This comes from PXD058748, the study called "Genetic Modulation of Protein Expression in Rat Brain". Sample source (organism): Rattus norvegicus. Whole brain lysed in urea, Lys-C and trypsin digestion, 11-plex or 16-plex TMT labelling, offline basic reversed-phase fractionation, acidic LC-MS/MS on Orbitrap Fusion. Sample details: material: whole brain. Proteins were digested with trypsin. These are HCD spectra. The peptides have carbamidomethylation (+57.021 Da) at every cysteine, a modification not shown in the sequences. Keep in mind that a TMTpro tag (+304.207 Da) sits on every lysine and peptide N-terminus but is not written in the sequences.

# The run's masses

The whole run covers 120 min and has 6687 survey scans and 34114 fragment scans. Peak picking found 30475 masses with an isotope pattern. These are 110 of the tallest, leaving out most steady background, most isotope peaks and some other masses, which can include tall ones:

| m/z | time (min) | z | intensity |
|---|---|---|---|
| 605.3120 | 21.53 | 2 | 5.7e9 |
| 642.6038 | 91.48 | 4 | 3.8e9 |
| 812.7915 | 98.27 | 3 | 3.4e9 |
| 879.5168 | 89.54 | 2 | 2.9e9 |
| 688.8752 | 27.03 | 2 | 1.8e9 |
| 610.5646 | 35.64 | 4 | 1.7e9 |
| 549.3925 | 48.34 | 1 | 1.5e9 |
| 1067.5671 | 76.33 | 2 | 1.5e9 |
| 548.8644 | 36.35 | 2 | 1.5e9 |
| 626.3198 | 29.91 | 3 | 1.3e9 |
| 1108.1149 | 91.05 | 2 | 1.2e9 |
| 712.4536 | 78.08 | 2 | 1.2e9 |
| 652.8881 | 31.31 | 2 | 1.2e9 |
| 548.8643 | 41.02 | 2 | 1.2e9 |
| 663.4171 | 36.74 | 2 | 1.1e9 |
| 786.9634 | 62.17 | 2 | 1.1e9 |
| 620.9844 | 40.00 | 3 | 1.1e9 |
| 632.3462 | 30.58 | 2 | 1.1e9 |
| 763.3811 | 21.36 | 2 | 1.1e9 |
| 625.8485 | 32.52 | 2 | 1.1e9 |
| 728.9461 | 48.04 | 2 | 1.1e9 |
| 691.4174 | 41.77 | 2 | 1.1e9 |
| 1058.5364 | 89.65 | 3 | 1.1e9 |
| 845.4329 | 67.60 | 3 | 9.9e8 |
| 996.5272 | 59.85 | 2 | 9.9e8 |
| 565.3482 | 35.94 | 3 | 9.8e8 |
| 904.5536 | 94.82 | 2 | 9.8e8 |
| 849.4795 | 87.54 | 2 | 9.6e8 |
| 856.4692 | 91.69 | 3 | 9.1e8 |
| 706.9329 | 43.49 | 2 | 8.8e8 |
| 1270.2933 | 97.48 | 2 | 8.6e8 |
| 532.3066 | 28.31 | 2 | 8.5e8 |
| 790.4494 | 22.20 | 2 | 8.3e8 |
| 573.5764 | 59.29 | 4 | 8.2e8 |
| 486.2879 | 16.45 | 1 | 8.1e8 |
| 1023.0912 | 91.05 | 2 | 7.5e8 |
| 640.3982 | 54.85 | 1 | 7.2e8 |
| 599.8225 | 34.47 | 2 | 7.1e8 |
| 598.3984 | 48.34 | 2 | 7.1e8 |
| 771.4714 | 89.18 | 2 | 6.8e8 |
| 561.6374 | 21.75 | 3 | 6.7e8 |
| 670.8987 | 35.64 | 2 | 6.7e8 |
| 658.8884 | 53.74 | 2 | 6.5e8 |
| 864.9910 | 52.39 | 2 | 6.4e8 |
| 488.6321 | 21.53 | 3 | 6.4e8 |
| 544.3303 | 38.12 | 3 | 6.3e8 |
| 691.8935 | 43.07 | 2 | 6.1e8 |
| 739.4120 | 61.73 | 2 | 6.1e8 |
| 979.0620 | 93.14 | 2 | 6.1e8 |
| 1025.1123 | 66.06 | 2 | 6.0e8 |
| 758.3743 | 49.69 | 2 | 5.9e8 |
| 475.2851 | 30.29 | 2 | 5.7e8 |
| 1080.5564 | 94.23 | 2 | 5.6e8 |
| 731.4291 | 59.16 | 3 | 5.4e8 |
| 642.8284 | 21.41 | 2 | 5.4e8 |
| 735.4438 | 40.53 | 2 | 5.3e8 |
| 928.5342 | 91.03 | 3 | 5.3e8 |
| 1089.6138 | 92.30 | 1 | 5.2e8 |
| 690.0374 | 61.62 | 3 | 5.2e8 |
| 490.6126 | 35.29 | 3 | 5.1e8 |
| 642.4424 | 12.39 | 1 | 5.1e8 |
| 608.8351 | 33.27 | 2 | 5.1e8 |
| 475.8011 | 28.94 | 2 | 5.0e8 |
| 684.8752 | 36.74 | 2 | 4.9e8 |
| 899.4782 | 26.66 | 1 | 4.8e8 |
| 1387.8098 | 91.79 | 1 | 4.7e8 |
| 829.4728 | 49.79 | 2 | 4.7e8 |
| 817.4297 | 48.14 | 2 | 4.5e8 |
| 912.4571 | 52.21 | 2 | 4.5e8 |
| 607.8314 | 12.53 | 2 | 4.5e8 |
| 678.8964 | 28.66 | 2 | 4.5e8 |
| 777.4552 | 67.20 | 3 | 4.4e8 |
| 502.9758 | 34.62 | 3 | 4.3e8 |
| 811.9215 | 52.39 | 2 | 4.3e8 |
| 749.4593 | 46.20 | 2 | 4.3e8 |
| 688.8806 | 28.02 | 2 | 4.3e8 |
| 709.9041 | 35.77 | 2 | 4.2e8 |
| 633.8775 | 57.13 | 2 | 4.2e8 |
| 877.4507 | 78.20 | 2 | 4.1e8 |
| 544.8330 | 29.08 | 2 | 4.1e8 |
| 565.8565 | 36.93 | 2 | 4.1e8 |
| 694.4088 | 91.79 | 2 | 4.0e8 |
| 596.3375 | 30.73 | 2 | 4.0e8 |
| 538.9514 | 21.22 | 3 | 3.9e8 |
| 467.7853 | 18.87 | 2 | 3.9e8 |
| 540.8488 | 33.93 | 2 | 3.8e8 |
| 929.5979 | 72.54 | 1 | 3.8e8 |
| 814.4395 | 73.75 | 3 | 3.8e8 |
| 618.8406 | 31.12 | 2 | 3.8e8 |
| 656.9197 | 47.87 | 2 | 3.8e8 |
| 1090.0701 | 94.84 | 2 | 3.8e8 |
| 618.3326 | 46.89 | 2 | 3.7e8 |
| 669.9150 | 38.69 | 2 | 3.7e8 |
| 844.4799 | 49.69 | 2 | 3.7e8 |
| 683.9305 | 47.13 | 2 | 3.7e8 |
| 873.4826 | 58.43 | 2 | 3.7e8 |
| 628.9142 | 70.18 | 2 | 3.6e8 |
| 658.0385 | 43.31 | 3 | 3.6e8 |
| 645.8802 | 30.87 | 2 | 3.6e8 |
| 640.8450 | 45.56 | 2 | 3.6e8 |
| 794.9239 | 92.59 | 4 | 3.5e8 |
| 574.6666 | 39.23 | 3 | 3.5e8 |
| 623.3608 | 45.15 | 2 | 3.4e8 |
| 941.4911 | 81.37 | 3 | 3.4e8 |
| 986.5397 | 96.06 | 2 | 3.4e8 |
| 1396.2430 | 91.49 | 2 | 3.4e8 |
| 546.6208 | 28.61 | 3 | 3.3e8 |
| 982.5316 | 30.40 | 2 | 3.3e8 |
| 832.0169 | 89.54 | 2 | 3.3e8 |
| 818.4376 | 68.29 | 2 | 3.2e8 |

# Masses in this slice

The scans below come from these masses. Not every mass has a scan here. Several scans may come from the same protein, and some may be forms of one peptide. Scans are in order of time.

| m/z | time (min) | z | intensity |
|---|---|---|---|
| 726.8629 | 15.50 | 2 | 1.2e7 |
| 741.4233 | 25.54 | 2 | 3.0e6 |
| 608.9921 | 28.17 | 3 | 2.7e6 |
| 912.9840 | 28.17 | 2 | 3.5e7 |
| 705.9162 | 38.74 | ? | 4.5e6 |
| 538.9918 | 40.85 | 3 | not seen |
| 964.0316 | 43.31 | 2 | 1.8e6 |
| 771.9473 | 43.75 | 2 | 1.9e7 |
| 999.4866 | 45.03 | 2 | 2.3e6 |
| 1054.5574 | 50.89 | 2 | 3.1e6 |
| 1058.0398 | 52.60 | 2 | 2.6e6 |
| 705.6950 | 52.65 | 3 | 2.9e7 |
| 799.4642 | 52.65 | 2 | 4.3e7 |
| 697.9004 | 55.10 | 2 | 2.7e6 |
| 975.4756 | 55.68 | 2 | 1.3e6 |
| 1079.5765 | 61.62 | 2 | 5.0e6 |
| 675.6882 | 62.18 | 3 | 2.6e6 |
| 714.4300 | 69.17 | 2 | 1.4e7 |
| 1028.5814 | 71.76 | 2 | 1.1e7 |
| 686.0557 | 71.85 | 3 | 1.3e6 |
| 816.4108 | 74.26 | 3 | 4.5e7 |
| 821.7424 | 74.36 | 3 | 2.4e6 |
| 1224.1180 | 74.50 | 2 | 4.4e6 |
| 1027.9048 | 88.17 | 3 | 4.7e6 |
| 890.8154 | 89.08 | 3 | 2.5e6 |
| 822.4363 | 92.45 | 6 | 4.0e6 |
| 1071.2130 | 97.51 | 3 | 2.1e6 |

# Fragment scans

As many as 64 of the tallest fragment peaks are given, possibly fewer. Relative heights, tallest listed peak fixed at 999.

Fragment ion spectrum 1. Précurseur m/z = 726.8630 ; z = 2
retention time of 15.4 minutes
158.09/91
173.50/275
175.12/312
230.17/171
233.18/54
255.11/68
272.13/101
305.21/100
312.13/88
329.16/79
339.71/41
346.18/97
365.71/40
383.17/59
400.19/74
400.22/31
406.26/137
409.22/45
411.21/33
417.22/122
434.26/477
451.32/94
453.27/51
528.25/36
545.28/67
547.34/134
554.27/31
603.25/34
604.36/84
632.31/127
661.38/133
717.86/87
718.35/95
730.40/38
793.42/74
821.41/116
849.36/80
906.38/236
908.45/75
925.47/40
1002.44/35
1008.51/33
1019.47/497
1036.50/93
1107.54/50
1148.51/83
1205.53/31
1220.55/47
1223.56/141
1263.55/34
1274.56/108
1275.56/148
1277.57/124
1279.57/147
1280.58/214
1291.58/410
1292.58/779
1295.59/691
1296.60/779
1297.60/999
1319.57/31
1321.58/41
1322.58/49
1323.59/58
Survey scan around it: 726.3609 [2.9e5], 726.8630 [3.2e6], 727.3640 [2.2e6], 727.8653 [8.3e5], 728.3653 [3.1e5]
ID: ELGGCSQAGNR
Confidence: high, 99%
Alternative assignments: none
Protein: ArfGAP with FG repeats 2 (Agfg2, A0A8I6GAX8)
Assignments: 158.09 y1-17, 175.12 y1, 272.13 y2-17, 305.21 cleaved tag, 329.16 y3-17, 346.18 y3, 400.19 y4-17, 406.26 a1, 417.22 y4, 434.26 b1, 528.25 y5-17, 545.28 y5, 547.34 b2, 604.36 b3, 632.31 y6, 661.38 b4, 717.86 precursor-18^2+, 718.35 precursor-17^2+, 793.42 a5, 821.41 b5, 849.36 y8, 906.38 y9, 908.45 b6, 1002.44 y10-17, 1008.51 a7, 1019.47 y10, 1036.50 b7, 1107.54 b8

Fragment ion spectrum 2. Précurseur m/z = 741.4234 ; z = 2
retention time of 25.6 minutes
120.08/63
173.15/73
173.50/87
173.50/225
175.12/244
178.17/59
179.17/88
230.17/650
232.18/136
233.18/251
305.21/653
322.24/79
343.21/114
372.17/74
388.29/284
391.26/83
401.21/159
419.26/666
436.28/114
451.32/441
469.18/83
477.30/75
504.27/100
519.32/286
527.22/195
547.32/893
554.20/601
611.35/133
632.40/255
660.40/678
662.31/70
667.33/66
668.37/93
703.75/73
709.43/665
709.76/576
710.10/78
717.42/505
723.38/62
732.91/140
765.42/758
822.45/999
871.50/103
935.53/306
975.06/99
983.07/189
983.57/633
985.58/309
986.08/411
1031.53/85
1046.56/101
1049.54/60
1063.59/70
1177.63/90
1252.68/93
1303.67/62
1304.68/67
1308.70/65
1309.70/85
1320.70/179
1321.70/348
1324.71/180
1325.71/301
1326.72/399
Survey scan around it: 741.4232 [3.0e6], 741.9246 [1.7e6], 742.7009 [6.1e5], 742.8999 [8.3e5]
ID: NQLGPGCK
Confidence: high, 99%
Alternative assignments: none
Protein: Pleckstrin homology-like domain, family B, member 1 (Phldb1, A0ABK0LXJ5)
Assignments: 305.21 cleaved tag, 391.26 a1, 419.26 b1, 451.32 y1, 519.32 a2, 547.32 b2, 611.35 y2, 632.40 a3, 660.40 b3, 668.37 y3, 717.42 b4, 732.91 precursor-17^2+, 765.42 y4, 822.45 y5, 871.50 b6, 935.53 y6, 1031.53 b7, 1046.56 y7-17, 1063.59 y7

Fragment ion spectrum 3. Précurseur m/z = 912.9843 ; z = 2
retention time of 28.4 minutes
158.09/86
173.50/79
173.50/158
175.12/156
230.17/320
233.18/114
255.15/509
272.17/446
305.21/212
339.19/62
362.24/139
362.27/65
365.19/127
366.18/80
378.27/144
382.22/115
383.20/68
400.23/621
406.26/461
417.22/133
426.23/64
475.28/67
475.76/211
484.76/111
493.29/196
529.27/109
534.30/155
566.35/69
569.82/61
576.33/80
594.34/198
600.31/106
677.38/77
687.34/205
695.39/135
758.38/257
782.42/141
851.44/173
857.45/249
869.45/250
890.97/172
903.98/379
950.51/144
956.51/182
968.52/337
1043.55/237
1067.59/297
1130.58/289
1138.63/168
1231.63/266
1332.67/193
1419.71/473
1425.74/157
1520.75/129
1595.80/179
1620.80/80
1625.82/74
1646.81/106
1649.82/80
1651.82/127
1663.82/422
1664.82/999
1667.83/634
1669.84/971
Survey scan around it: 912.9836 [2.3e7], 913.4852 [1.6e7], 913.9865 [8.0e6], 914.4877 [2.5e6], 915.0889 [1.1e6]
ID: TSTTSSVVASAEQPR
Confidence: high, 99%
Alternative assignments: none
Protein: Protein phosphatase inhibitor 2 (Ppp1r2, P50411)
Assignments: 158.09 y1-17, 175.12 y1, 255.15 y2-17, 272.17 y2, 305.21 cleaved tag, 378.27 a1, 382.22 y3-18, 383.20 y3-17, 400.23 y3, 406.26 b1, 475.28 b2-18, 493.29 b2, 529.27 y4, 566.35 a3, 576.33 b3-18, 594.34 b3, 600.31 y5, 677.38 b4-18, 687.34 y6, 695.39 b4, 758.38 y7, 782.42 b5, 851.44 b6-18, 857.45 y8, 869.45 b6, 903.98 precursor-18^2+, 950.51 b7-18, 956.51 y9, 968.52 b7, 1043.55 y10, 1067.59 b8, 1130.58 y11, 1138.63 b9, 1231.63 y12, 1332.67 y13, 1419.71 y14, 1425.74 b12

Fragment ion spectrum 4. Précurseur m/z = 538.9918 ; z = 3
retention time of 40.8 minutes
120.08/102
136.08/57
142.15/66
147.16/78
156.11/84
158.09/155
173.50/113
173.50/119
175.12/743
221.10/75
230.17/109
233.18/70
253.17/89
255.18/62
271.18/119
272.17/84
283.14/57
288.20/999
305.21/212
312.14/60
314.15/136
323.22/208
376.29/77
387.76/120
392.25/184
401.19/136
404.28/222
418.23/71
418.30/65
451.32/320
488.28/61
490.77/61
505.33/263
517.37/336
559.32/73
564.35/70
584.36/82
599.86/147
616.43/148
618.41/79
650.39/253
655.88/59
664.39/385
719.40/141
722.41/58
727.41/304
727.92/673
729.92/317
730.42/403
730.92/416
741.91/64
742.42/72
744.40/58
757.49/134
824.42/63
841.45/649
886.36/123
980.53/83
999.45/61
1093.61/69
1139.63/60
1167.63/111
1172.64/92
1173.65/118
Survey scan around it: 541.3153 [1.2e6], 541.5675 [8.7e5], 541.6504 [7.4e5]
ID: SLLRPGQAAELR
Confidence: high, 99%
Alternative assignments: none
Protein: Dedicator of cytokinesis 10 (Dock10, A0A8I6G204)
Assignments: 158.09 y1-17, 175.12 y1, 271.18 y2-17, 283.14 PGQ internal, 288.20 y2, 305.21 cleaved tag, 387.76 b4^2+, 392.25 b1, 488.28 y4, 490.77 y9-17^2+, 505.33 b2, 559.32 y5, 564.35 b8^2+, 599.86 b9^2+, 618.41 b3, 655.88 b10-17^2+, 664.39 b10^2+, 744.40 y7, 757.49 b4-17, 824.42 y8-17, 841.45 y8, 980.53 y9-17, 1093.61 y10-17

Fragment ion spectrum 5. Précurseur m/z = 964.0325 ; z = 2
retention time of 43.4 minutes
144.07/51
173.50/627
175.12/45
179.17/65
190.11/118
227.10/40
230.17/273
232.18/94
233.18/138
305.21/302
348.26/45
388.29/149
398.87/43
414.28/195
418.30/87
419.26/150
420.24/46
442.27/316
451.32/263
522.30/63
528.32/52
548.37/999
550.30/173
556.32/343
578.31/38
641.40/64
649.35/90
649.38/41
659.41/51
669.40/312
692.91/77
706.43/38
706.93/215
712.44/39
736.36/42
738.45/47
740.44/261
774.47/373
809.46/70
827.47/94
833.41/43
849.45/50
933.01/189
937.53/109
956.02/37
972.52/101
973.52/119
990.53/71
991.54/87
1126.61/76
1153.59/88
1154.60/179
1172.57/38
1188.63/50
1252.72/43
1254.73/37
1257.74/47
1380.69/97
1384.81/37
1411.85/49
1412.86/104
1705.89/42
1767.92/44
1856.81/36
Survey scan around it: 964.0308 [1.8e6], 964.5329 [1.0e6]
ID: HNLASYYPEPK
Confidence: high, 99%
Alternative assignments: none
Protein: Malic enzyme (Me3, A0A0G2K4C6)
Assignments: 227.10 PE internal, 305.21 cleaved tag, 414.28 a1, 442.27 b1, 451.32 y1, 528.32 a2, 548.37 y2, 556.32 b2, 641.40 a3, 659.41 y3-18, 669.40 b3, 712.44 a4, 740.44 b4, 774.47 y4, 809.46 b5-18, 827.47 b5, 937.53 y5, 972.52 b6-18, 973.52 b6-18 isotope, 990.53 b6, 991.54 b6 isotope, 1153.59 b7

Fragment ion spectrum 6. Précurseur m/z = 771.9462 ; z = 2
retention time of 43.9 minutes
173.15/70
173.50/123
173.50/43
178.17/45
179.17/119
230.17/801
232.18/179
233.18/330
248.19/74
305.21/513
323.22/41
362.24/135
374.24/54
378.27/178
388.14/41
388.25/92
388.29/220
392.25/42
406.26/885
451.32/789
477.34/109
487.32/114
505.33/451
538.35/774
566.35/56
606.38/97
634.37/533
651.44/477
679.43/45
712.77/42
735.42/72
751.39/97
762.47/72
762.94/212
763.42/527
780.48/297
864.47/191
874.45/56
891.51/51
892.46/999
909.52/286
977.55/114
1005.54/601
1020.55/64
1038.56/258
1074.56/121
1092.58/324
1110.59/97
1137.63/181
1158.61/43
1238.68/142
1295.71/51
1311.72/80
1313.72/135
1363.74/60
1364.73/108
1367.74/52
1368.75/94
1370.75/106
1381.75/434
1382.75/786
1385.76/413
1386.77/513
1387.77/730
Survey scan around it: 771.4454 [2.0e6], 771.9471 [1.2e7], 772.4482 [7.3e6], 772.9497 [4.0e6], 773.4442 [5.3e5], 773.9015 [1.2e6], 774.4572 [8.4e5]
ID: TVEEELSK
Confidence: high, 99%
Alternative assignments: none
Protein: Protein phosphatase inhibitor 2 (Ppp1r2, P50411)
Assignments: 305.21 cleaved tag, 378.27 a1, 388.14 EEE internal, 406.26 b1, 451.32 y1, 477.34 a2, 487.32 b2-18, 505.33 b2, 538.35 y2, 606.38 a3, 634.37 b3, 651.44 y3, 735.42 a4, 762.47 y4-18, 762.94 precursor-18^2+, 763.42 b4, 780.48 y4, 864.47 a5, 874.45 b5-18, 891.51 y5-18, 892.46 b5, 909.52 y5, 977.55 a6, 1005.54 b6, 1020.55 y6-18, 1038.56 y6, 1074.56 b7-18, 1092.58 b7, 1137.63 y7

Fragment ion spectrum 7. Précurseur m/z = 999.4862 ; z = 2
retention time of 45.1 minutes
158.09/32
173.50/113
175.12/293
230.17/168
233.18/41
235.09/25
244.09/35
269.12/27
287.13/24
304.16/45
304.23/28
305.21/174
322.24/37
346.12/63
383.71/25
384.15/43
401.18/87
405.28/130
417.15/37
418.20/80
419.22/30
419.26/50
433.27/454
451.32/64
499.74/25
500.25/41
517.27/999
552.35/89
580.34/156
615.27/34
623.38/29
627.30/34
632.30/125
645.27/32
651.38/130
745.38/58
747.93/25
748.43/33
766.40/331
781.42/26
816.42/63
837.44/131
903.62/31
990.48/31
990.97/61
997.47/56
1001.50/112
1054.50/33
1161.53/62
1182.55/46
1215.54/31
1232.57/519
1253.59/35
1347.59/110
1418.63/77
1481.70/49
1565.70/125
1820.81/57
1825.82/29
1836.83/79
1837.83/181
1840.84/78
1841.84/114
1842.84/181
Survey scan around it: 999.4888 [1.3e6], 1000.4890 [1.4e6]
ID: QFADACGQALDVNER
Confidence: high, 99%
Alternative assignments: none
Protein: Dedicator of cytokinesis 10 (Dock10, A0A8I6G204)
Assignments: 158.09 y1-17, 175.12 y1, 244.09 NE internal, 287.13 y2-17, 304.16 y2, 305.21 cleaved tag, 346.12 CGQ internal, 401.18 y3-17, 405.28 a1, 417.15 ACGQ internal, 418.20 y3, 433.27 b1, 500.25 y4-17, 517.27 y4, 552.35 a2, 580.34 b2, 615.27 y5-17, 623.38 a3, 632.30 y5, 651.38 b3, 745.38 y6, 766.40 b4, 816.42 y7, 837.44 b5, 990.48 precursor-18^2+, 990.97 precursor-17^2+, 997.47 b6, 1001.50 y9, 1054.50 b7, 1161.53 y10, 1182.55 b8, 1215.54 y11-17, 1232.57 y11, 1253.59 b9, 1347.59 y12, 1418.63 y13, 1481.70 b11, 1565.70 y14

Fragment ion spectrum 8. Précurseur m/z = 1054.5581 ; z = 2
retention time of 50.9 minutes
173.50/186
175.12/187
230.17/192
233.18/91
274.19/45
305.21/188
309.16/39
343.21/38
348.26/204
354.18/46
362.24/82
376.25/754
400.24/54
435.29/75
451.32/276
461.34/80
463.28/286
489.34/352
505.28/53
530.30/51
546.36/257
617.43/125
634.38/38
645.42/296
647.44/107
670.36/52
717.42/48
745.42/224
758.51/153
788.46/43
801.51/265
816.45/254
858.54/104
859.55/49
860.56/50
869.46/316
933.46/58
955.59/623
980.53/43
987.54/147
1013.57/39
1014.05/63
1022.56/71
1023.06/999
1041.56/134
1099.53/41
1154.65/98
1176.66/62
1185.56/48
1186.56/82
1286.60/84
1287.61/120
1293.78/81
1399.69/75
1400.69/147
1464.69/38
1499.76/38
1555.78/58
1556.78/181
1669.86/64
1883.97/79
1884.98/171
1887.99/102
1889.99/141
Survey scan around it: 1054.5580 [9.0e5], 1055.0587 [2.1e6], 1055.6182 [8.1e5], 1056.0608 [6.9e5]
ID: AIGVLTSGGDAQGM(ox)NAAVR
Confidence: high, 99%
Alternative assignments: none
Protein: ATP-dependent 6-phosphofructokinase, platelet type (Pfkp, P47860) (or a close relative)
Assignments: 175.12 y1, 274.19 y2, 305.21 cleaved tag, 348.26 a1, 376.25 b1, 461.34 a2, 489.34 b2, 530.30 y5, 546.36 b3, 617.43 a4, 645.42 b4, 670.36 y7-64, 758.51 b5, 859.55 b6, 860.56 b6 isotope, 869.46 y9-64, 933.46 y9, 1022.56 precursor-64^2+, 1185.56 y13-64, 1286.60 y14-64, 1287.61 y14-64 isotope, 1399.69 y15-64, 1555.78 y17-64

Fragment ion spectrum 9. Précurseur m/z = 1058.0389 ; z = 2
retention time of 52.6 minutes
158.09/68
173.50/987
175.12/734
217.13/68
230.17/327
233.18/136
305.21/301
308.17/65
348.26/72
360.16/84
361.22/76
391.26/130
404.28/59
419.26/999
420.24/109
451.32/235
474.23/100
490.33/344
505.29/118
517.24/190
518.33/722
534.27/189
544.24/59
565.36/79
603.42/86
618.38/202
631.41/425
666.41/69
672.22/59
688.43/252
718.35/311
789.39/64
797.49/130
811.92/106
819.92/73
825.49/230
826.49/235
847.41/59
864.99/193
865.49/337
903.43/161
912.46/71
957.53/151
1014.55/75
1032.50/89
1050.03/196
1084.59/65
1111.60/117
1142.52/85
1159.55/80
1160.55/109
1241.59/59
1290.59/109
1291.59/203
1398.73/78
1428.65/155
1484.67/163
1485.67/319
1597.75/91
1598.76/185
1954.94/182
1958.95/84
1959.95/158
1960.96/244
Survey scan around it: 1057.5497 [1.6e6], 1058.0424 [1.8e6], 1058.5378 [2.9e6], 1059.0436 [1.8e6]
ID: NVLGHMQQGGAPSPFDR
Confidence: high, 99%
Alternative assignments: none
Protein: ATP-dependent 6-phosphofructokinase, platelet type (Pfkp, P47860)
Assignments: 158.09 y1-17, 175.12 y1, 305.21 cleaved tag, 308.17 LGH internal, 360.16 PFD internal, 391.26 a1, 419.26 b1, 490.33 a2, 517.24 y4-17, 518.33 b2, 534.27 y4, 544.24 PSPFD internal, 603.42 a3, 631.41 b3, 688.43 b4, 718.35 y6, 789.39 y7, 797.49 a5, 825.49 b5, 826.49 b5 isotope, 903.43 y9, 1084.59 b7, 1142.52 y11-17, 1159.55 y11, 1160.55 y11 isotope, 1290.59 y12, 1484.67 y14, 1597.75 y15

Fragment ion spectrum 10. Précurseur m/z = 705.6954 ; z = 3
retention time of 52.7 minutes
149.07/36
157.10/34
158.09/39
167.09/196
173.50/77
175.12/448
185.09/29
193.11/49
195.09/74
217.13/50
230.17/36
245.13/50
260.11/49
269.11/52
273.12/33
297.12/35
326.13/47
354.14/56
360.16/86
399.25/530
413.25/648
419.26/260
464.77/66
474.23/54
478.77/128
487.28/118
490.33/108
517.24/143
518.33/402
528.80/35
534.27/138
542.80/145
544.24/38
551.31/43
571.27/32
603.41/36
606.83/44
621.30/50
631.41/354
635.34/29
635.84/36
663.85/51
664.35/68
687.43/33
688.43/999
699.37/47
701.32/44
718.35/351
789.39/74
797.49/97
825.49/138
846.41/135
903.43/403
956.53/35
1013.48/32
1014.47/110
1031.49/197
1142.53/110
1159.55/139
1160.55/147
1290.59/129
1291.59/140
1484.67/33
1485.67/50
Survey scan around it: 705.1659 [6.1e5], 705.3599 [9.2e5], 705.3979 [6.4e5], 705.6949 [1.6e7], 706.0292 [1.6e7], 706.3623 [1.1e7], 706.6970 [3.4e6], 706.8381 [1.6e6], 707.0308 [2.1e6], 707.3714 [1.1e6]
Same neutral mass as scan 9, in a different charge state and at about the same time. Shared peaks include scan 9's y1, y4, y6, y7, y9, y11, y12 and y14.
ID: NVLGHMQQGGAPSPFDR
Confidence: high, 99%
Alternative assignments: none
Protein: ATP-dependent 6-phosphofructokinase, platelet type (Pfkp, P47860)
Assignments: 157.10 PS-28 internal, 158.09 y1-17, 167.09 GH-28 internal, 175.12 y1, 185.09 PS internal, 195.09 GH internal, 217.13 PF-28 internal, 245.13 PF internal, 260.11 MQ internal, 269.11 HM internal, 273.12 y2-17, 326.13 GHM internal, 360.16 PFD internal, 413.25 b5^2+, 419.26 b1, 478.77 b6^2+, 490.33 a2, 517.24 y4-17, 518.33 b2, 534.27 y4, 542.80 b7^2+, 544.24 PSPFD internal, 571.27 y11-18^2+, 603.41 a3, 606.83 b8^2+, 621.30 y5, 631.41 b3, 635.34 b9^2+, 635.84 b9^2+ isotope, 663.85 b10^2+, 664.35 b10^2+ isotope, 688.43 b4, 699.37 b11^2+, 701.32 y6-17, 718.35 y6, 789.39 y7, 797.49 a5, 825.49 b5, 846.41 y8, 903.43 y9, 956.53 b6, 1013.48 y10-18, 1014.47 y10-17, 1031.49 y10, 1142.53 y11-17, 1159.55 y11, 1160.55 y11 isotope, 1290.59 y12, 1291.59 y12 isotope, 1484.67 y14, 1485.67 y14 isotope

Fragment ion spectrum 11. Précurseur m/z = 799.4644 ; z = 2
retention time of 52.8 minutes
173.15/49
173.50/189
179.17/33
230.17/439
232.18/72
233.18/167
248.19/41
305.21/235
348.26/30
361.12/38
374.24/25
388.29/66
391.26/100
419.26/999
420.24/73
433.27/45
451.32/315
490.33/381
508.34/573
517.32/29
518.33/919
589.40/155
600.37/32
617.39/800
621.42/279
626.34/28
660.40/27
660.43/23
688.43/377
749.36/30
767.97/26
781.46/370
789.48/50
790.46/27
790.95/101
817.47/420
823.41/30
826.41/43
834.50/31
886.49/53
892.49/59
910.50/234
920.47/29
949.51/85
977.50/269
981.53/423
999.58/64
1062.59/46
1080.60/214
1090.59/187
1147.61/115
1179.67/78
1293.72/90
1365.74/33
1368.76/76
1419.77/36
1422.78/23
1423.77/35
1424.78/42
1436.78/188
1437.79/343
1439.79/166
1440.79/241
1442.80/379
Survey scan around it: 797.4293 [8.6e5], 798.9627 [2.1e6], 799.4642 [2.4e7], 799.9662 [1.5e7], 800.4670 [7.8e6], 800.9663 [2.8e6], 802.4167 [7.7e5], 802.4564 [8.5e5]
ID: NVVAECLGK
Confidence: high, 99%
Alternative assignments: none
Protein: Cullin-associated NEDD8-dissociated protein 1 (Cand1, P97536)
Assignments: 305.21 cleaved tag, 361.12 AEC internal, 391.26 a1, 419.26 b1, 451.32 y1, 490.33 a2, 508.34 y2, 518.33 b2, 589.40 a3, 600.37 b3-17, 617.39 b3, 621.42 y3, 660.43 a4, 688.43 b4, 781.46 y4, 789.48 a5, 790.46 precursor-18^2+, 790.95 precursor-17^2+, 817.47 b5, 892.49 y5-18, 910.50 y5, 949.51 a6, 977.50 b6, 981.53 y6, 1062.59 y7-18, 1080.60 y7, 1090.59 b7, 1147.61 b8, 1179.67 y8

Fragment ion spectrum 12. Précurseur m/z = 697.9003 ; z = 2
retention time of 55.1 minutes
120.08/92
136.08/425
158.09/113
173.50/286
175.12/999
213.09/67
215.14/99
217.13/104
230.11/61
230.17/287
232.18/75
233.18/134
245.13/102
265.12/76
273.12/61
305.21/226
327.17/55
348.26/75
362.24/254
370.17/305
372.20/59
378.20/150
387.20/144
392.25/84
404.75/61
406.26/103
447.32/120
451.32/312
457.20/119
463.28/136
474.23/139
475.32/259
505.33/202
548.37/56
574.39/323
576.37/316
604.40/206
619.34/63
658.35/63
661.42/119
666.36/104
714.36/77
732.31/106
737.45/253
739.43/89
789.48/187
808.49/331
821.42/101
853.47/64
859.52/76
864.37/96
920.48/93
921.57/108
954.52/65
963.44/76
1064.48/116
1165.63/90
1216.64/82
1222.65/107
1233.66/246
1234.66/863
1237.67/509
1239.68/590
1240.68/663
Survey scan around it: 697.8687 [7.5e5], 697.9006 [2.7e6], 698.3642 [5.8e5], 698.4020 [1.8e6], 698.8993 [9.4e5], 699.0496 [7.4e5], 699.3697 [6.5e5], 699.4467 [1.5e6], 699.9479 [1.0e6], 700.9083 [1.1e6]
ID: GIVYAISPDR
Confidence: high, 99%
Alternative assignments: none
Protein: Serine/threonine-protein kinase DCLK1 (Dclk1, A0A8I5ZWQ8)
Assignments: 136.08 imm Y, 158.09 y1-17, 175.12 y1, 273.12 y2-17, 305.21 cleaved tag, 362.24 b1, 370.17 y3-17, 387.20 y3, 447.32 a2, 457.20 y4-17, 474.23 y4, 475.32 b2, 574.39 b3, 658.35 y6, 737.45 b4, 808.49 b5, 821.42 y7, 920.48 y8, 921.57 b6

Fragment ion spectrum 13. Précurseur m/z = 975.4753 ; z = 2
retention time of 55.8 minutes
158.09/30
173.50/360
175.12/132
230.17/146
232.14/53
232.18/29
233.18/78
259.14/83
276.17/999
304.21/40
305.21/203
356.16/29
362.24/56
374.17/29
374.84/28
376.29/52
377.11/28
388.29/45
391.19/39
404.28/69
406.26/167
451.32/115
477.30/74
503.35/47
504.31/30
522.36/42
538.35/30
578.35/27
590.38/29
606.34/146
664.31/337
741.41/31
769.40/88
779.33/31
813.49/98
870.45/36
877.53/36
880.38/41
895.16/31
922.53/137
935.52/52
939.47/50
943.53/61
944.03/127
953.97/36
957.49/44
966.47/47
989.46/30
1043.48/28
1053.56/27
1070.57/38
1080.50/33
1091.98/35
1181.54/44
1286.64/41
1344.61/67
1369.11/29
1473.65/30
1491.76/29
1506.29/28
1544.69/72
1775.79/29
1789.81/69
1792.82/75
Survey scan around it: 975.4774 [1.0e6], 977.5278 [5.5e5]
ID: TAEYTSITDCIDTR
Confidence: high, 99%
Alternative assignments: none
Protein: Transient receptor potential cation channel subfamily M member 3 (Trpm3, A0A8I6ALW5)
Assignments: 158.09 y1-17, 175.12 y1, 259.14 y2-17, 276.17 y2, 305.21 cleaved tag, 374.17 y3-17, 377.11 TDC internal, 391.19 y3, 406.26 b1, 477.30 b2, 578.35 a3, 606.34 b3, 664.31 y5, 741.41 a4, 769.40 b4, 779.33 y6, 870.45 b5, 880.38 y7, 939.47 b6-18, 957.49 b6, 966.47 precursor-18^2+, 1070.57 b7, 1080.50 y9, 1181.54 y10, 1286.64 b9, 1344.61 y11, 1473.65 y12, 1544.69 y13

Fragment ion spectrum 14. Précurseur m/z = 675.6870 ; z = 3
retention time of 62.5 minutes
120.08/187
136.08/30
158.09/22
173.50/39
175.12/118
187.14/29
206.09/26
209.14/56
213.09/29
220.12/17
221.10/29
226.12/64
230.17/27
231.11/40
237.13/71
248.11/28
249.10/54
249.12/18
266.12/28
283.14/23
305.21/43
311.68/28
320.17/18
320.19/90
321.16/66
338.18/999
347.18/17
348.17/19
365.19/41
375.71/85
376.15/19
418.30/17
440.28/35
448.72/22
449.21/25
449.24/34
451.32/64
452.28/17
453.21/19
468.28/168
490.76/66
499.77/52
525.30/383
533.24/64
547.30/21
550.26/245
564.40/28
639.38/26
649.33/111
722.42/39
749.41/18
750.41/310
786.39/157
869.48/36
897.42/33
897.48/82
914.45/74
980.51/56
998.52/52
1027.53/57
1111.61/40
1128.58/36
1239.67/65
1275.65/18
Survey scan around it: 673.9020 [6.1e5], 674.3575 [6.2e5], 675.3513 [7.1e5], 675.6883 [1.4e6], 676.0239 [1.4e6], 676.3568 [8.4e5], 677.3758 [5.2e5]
ID: YGPQFTLQHVPDYR
Confidence: high, 99%
Alternative assignments: none
Protein: Protocadherin gamma subfamily B, 7 (Pcdhgc5, A0A8I6G1R8)
Assignments: 120.08 imm F, 136.08 imm Y, 158.09 y1-17, 175.12 y1, 209.14 HV-28 internal, 213.09 PD internal, 226.12 PQ internal, 231.11 FT-18 internal, 237.13 HV internal, 249.12 FT internal, 266.12 QH internal, 283.14 GPQ internal, 305.21 cleaved tag, 320.17 y2-18, 321.16 y2-17, 338.18 y2, 365.19 QHV internal, 376.15 PDY internal, 440.28 a1, 448.72 y7-18^2+, 449.21 y7-17^2+, 453.21 y3, 468.28 b1, 525.30 b2, 533.24 y4-17, 550.26 y4, 649.33 y5, 722.42 a4, 750.41 b4, 786.39 y6, 869.48 a5, 897.42 y7-17, 897.48 b5, 914.45 y7, 980.51 b6-18, 998.52 b6, 1027.53 y8, 1111.61 b7, 1128.58 y9, 1239.67 b8, 1275.65 y10

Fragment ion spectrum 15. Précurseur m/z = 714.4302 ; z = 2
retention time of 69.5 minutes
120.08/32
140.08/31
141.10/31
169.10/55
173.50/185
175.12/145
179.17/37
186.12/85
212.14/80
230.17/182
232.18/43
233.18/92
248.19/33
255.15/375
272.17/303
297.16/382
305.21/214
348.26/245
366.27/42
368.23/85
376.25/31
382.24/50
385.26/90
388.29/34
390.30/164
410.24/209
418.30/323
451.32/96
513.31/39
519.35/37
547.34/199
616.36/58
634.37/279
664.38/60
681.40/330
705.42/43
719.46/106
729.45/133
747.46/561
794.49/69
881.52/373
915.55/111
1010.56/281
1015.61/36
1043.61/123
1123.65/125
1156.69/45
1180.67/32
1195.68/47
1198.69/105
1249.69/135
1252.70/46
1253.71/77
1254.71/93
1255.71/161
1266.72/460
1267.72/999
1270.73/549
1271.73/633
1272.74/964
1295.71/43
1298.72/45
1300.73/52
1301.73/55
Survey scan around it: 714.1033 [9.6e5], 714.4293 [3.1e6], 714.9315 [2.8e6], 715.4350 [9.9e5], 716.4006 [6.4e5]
ID: LESLPAQLPR
Confidence: high, 99%
Alternative assignments: none
Protein: Oligodendrocyte-myelin glycoprotein (Omg, F7EYB9)
Assignments: 175.12 y1, 255.15 y2-17, 272.17 y2, 297.16 PAQ internal, 305.21 cleaved tag, 368.23 y3-17, 385.26 y3, 390.30 a1, 410.24 LPAQ internal, 418.30 b1, 513.31 y4, 519.35 a2, 547.34 b2, 616.36 b3-18, 634.37 b3, 664.38 y6-17, 681.40 y6, 705.42 precursor-18^2+, 719.46 a4, 729.45 b4-18, 747.46 b4, 794.49 y7, 881.52 y8, 915.55 b6, 1010.56 y9, 1015.61 a7, 1043.61 b7, 1156.69 b8

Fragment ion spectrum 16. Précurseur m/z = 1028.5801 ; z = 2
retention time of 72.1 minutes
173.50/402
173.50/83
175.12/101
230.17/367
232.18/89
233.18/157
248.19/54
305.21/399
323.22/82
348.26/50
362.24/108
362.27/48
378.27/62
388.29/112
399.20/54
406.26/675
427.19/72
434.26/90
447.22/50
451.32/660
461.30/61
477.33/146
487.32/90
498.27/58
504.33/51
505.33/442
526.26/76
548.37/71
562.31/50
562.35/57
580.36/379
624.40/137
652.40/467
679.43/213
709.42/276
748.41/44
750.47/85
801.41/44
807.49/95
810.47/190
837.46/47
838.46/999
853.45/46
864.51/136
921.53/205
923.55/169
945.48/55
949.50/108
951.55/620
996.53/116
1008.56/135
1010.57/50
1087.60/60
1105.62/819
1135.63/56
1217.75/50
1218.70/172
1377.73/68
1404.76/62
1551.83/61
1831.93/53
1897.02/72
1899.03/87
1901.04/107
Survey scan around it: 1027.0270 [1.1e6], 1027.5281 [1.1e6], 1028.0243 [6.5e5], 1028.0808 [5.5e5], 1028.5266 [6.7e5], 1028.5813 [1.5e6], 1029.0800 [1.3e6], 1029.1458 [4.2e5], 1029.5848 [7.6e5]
ID: TVFGELPSGGGAVEK
Confidence: high, 99%
Alternative assignments: none
Protein: Galactose mutarotase (Galm, Q66HG4)
Assignments: 305.21 cleaved tag, 378.27 a1, 406.26 b1, 427.19 PSGGGA internal, 447.22 FGEL internal, 451.32 y1, 477.33 a2, 487.32 b2-18, 505.33 b2, 562.35 y2-18, 580.36 y2, 624.40 a3, 652.40 b3, 679.43 y3, 709.42 b4, 750.47 y4, 807.49 y5, 810.47 a5, 838.46 b5, 864.51 y6, 921.53 y7, 923.55 a6, 951.55 b6, 1008.56 y8, 1087.60 y9-18, 1105.62 y9, 1135.63 b8, 1218.70 y10, 1377.73 b12, 1404.76 y12, 1551.83 y13

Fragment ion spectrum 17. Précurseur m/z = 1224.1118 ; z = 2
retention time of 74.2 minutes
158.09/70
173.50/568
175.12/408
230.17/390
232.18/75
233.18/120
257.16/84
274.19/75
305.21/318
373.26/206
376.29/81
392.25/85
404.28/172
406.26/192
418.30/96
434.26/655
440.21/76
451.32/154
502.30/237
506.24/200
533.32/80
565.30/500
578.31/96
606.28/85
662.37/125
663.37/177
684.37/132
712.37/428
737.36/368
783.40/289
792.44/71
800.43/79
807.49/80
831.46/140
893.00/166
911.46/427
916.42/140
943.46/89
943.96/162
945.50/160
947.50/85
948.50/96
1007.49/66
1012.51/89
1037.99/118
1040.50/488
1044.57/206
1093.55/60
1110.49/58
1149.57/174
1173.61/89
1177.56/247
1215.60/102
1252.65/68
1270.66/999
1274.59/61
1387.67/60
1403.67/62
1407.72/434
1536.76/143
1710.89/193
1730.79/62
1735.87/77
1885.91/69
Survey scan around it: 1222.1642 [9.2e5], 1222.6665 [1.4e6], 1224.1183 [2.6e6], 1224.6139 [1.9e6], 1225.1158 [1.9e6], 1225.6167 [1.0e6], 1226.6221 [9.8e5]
ID: EMFAQEHPEVNSLEEVVR
Confidence: high, 99%
Alternative assignments: none
Protein: Malic enzyme (Me3, A0A0G2K4C6)
Assignments: 158.09 y1-17, 175.12 y1, 257.16 y2-17, 274.19 y2, 305.21 cleaved tag, 373.26 y3, 406.26 a1, 434.26 b1, 440.21 PEVN internal, 502.30 y4, 565.30 b2, 684.37 a3, 712.37 b3, 783.40 b4, 831.46 y7, 911.46 b5, 945.50 y8, 1007.49 y17^2+, 1012.51 a6, 1037.99 b15^2+, 1040.50 b6, 1044.57 y9, 1149.57 a7, 1173.61 y10, 1177.56 b7, 1215.60 precursor-17^2+, 1252.65 y11-18, 1270.66 y11, 1403.67 b9, 1407.72 y12, 1536.76 y13, 1735.87 y15

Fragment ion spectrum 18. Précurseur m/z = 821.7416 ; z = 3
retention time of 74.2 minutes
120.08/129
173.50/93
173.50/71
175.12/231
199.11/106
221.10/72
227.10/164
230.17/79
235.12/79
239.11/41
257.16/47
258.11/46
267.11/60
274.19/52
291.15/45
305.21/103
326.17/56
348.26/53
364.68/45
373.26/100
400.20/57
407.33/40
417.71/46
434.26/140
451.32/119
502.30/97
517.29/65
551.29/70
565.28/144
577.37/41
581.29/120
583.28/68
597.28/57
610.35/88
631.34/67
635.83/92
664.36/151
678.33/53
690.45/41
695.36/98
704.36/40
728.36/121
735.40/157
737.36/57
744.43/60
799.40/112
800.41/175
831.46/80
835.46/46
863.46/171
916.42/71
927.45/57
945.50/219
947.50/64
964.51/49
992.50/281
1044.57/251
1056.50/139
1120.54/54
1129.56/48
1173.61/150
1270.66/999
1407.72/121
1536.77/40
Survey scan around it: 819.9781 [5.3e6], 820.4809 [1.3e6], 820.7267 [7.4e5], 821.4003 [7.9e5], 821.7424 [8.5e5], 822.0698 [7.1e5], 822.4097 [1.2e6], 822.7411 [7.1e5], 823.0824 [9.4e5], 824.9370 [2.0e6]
Compared with scan 17, this peptide measures about 15.99 Da heavier. The peaks in common include scan 17's y4, y7, y8, y9, y10, y11, y12 and y13. Moved by the same mass: scan 17's b2 to 581.29, b3 to 728.36, b4 to 799.40, b5 to 927.45, b6 to 1056.50.
ID: EM(ox)FAQEHPEVNSLEEVVR
Confidence: high, 99%
Alternative assignments: none
Protein: Malic enzyme (Me3, A0A0G2K4C6)
Assignments: 120.08 imm F, 175.12 y1, 199.11 PE-28 internal, 227.10 PE internal, 235.12 HP internal, 239.11 EH-28 internal, 257.16 y2-17, 258.11 QE internal, 267.11 EH internal, 274.19 y2, 305.21 cleaved tag, 326.17 PEV internal, 373.26 y3, 434.26 b1, 502.30 y4, 517.29 b2-64, 581.29 b2, 597.28 b7^2+, 631.34 y5, 635.83 y11^2+, 664.36 b3-64, 695.36 y12-18^2+, 704.36 y12^2+, 728.36 b3, 735.40 b4-64, 744.43 y6, 799.40 b4, 800.41 precursor-64^3+, 831.46 y7, 863.46 b5-64, 927.45 b5, 945.50 y8, 992.50 b6-64, 1044.57 y9, 1056.50 b6, 1129.56 b7-64, 1173.61 y10, 1270.66 y11, 1407.72 y12, 1536.77 y13

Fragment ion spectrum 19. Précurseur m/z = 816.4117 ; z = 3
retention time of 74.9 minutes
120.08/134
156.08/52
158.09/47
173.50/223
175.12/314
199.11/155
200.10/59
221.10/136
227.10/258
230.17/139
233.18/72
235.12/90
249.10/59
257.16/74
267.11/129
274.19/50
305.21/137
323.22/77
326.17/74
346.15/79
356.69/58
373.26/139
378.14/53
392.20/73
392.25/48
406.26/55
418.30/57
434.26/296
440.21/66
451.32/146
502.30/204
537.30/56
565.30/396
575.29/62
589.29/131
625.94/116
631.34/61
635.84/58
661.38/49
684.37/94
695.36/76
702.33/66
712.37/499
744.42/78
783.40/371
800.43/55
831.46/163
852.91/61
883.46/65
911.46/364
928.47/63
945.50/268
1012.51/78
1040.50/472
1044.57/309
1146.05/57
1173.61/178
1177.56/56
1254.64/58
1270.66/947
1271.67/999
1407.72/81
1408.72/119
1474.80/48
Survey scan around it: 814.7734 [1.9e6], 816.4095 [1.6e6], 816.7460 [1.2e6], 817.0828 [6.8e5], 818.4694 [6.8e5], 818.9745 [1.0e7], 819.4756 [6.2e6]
The same neutral mass as scan 17, at another charge. The peaks in common include that scan's y3, y4, y7, y8, y9, y10, y11 and y12.
ID: EMFAQEHPEVNSLEEVVR
Confidence: high, 99%
Alternative assignments: none
Protein: Malic enzyme (Me3, A0A0G2K4C6)
Assignments: 120.08 imm F, 158.09 y1-17, 175.12 y1, 199.11 PE-28 internal, 200.10 AQ internal, 227.10 PE internal, 235.12 HP internal, 249.10 EH-18 internal, 257.16 y2-17, 267.11 EH internal, 274.19 y2, 305.21 cleaved tag, 326.17 PEV internal, 373.26 y3, 406.26 a1, 434.26 b1, 440.21 PEVN internal, 502.30 y4, 537.30 a2, 565.30 b2, 589.29 b7^2+, 631.34 y5, 635.84 y11^2+, 684.37 a3, 695.36 y12-18^2+, 702.33 b9^2+, 712.37 b3, 744.42 y6, 783.40 b4, 831.46 y7, 883.46 a5, 911.46 b5, 928.47 y8-17, 945.50 y8, 1012.51 a6, 1040.50 b6, 1044.57 y9, 1173.61 y10, 1177.56 b7, 1270.66 y11, 1271.67 y11 isotope, 1407.72 y12, 1408.72 y12 isotope

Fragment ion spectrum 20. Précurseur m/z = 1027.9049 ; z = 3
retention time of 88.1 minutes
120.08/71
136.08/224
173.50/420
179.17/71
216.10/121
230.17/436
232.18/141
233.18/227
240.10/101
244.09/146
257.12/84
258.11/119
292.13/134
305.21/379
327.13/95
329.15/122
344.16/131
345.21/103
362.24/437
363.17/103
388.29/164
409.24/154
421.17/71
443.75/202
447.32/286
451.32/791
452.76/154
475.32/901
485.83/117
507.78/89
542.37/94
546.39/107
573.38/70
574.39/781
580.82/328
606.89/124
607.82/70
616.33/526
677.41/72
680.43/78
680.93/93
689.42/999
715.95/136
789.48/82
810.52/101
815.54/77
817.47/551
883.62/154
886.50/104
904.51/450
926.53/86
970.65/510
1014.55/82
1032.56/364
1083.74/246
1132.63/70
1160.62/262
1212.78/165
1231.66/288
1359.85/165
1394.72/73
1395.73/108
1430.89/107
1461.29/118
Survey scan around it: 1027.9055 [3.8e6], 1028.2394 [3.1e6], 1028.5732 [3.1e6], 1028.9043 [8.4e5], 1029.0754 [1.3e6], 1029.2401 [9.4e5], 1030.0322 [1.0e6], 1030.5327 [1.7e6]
ID: GIVDQSQQAYQEAFEISKK
Confidence: high, 99%
Alternative assignments: none
Protein: 14-3-3 protein zeta/delta (Ywhaz, P63102)
Assignments: 120.08 imm F, 136.08 imm Y, 216.10 QS internal, 240.10 QE-18 internal, 244.09 DQ internal, 257.12 QQ internal, 258.11 QE internal, 292.13 YQ internal, 305.21 cleaved tag, 329.15 QEA internal, 344.16 QSQ internal, 362.24 b1, 363.17 QAY internal, 421.17 YQE internal, 447.32 a2, 451.32 y1, 475.32 b2, 485.83 y3^2+, 542.37 y4^2+, 546.39 a3, 574.39 b3, 606.89 y5^2+, 680.43 y6^2+, 680.93 y6^2+ isotope, 689.42 b4, 715.95 y7^2+, 789.48 a5, 817.47 b5, 883.62 y2, 886.50 b6-18, 904.51 b6, 970.65 y3, 1014.55 b7-18, 1032.56 b7, 1083.74 y4, 1132.63 a8, 1160.62 b8, 1212.78 y5, 1231.66 b9, 1359.85 y6, 1394.72 b10, 1395.73 b10 isotope, 1430.89 y7

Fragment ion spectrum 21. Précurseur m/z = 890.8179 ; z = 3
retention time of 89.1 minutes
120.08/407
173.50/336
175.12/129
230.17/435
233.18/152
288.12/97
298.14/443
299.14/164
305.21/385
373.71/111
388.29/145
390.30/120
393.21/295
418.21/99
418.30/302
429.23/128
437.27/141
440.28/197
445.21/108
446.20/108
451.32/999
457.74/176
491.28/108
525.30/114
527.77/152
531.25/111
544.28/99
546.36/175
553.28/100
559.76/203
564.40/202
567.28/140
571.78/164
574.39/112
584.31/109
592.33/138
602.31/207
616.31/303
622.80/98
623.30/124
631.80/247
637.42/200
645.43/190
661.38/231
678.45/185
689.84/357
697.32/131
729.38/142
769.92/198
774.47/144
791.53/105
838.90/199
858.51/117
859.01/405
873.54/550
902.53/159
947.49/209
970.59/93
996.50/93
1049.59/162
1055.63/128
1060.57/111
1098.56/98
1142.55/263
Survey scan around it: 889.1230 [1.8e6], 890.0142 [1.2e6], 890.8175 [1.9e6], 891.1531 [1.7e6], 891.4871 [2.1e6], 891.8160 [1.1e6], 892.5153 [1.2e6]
ID: LQVEQFLAEHGGEYQSVK
Confidence: fairly high, 90%
Alternative assignments: none
Protein: Procollagen-lysine,2-oxoglutarate 5-dioxygenase 1 (Plod1, Q63321)
Assignments: 120.08 imm F, 305.21 cleaved tag, 390.30 a1, 418.30 b1, 451.32 y1, 546.36 b2, 637.42 y3, 645.43 b3, 769.92 b11-18^2+, 774.47 b4, 902.53 b5, 1049.59 b6

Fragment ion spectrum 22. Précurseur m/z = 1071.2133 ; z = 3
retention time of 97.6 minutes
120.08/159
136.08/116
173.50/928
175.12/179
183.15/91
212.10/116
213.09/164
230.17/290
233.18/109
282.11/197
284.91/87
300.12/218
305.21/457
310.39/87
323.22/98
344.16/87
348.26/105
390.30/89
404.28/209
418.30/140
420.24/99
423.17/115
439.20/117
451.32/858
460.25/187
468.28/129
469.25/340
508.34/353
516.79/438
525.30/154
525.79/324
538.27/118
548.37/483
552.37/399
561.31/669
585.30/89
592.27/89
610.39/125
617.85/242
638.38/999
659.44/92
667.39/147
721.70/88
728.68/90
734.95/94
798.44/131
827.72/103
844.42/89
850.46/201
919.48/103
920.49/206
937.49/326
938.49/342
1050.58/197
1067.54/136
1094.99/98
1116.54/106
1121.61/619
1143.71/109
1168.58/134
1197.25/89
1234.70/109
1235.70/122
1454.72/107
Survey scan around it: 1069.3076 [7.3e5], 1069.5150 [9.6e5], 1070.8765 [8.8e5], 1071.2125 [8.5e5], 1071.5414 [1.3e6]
ID: YGLPDSLAILSEMGEVTEGM(ox)MDTK
Confidence: low, 55%
Alternative assignments: YGLPDSLAILSEM(ox)GEVTEGMMDTK (very low, 35%)
Positional isomers that this scan does not fully resolve.
Protein: PAT complex subunit CCDC47 (Ccdc47, Q5U2X6)
Assignments for the leading candidate: 136.08 imm Y, 282.11 PDS-18 internal, 300.12 PDS internal, 305.21 cleaved tag, 451.32 y1, 468.28 b1, 525.30 b2, 552.37 y2, 610.39 a3, 638.38 b3, 667.39 y3, 798.44 y4, 850.46 b5, 919.48 b6-18, 937.49 b6, 938.49 y6-64, 1050.58 b7, 1067.54 y7-64, 1121.61 b8, 1168.58 y8-64, 1234.70 b9, 1235.70 b9 isotope

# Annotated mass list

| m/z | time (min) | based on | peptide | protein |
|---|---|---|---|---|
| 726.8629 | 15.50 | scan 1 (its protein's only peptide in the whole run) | ELGGCSQAGNR | Agfg2 (rests on one peptide) |
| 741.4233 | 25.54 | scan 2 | NQLGPGCK | Phldb1 |
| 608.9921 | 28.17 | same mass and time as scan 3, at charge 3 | TSTTSSVVASAEQPR | Ppp1r2 |
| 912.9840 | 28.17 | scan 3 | TSTTSSVVASAEQPR | Ppp1r2 |
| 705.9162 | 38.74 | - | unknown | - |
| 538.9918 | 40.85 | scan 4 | SLLRPGQAAELR | Dock10 |
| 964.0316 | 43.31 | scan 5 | HNLASYYPEPK | Me3 |
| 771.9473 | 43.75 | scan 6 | TVEEELSK | Ppp1r2 |
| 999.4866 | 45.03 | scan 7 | QFADACGQALDVNER | Dock10 |
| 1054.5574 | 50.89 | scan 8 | AIGVLTSGGDAQGM(ox)NAAVR | Pfkp (or a close relative) |
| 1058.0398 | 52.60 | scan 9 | NVLGHMQQGGAPSPFDR | Pfkp |
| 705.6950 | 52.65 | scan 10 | NVLGHMQQGGAPSPFDR | Pfkp |
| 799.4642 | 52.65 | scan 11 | NVVAECLGK | Cand1 |
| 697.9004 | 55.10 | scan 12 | GIVYAISPDR | Dclk1 |
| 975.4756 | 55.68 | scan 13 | TAEYTSITDCIDTR | Trpm3 |
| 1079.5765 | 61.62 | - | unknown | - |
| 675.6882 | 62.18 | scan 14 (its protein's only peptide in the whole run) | YGPQFTLQHVPDYR | Pcdhgc5 (rests on one peptide) |
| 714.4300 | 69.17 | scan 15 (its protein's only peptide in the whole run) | LESLPAQLPR | Omg (rests on one peptide) |
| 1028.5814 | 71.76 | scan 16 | TVFGELPSGGGAVEK | Galm |
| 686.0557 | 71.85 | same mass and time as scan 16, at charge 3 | TVFGELPSGGGAVEK | Galm |
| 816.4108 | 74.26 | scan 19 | EMFAQEHPEVNSLEEVVR | Me3 |
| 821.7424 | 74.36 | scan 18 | EM(ox)FAQEHPEVNSLEEVVR | Me3 |
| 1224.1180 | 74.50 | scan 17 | EMFAQEHPEVNSLEEVVR | Me3 |
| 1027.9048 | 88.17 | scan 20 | GIVDQSQQAYQEAFEISKK | Ywhaz |
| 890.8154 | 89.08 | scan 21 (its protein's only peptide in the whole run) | LQVEQFLAEHGGEYQSVK | Plod1 (rests on one peptide) |
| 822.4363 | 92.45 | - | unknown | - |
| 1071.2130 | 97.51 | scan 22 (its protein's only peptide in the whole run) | YGLPDSLAILSEMGEVTEGM(ox)MDTK (site uncertain) | Ccdc47 (rests on one peptide) |

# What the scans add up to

- Scans 3 and 6: 2 peptides of Protein phosphatase inhibitor 2 (Ppp1r2, P50411). These scans cover residues 19-33 and 35-42 of its 205 residues.
- Scans 4 and 7: 2 peptides of Dedicator of cytokinesis 10 (Dock10, A0A8I6G204). These scans cover residues 12-23 and 2102-2116 of its 2193 residues.
- Scans 5, 17, 18 and 19: 2 peptides of Malic enzyme (Me3, A0A0G2K4C6). These scans cover residues 441-458 and 613-623 of its 658 residues.
- Scans 8, 9 and 10: 2 peptides of ATP-dependent 6-phosphofructokinase, platelet type (Pfkp, P47860). These scans cover residues 26-44 and 667-683 of its 788 residues. 1 of the peptides could also come from a close relative.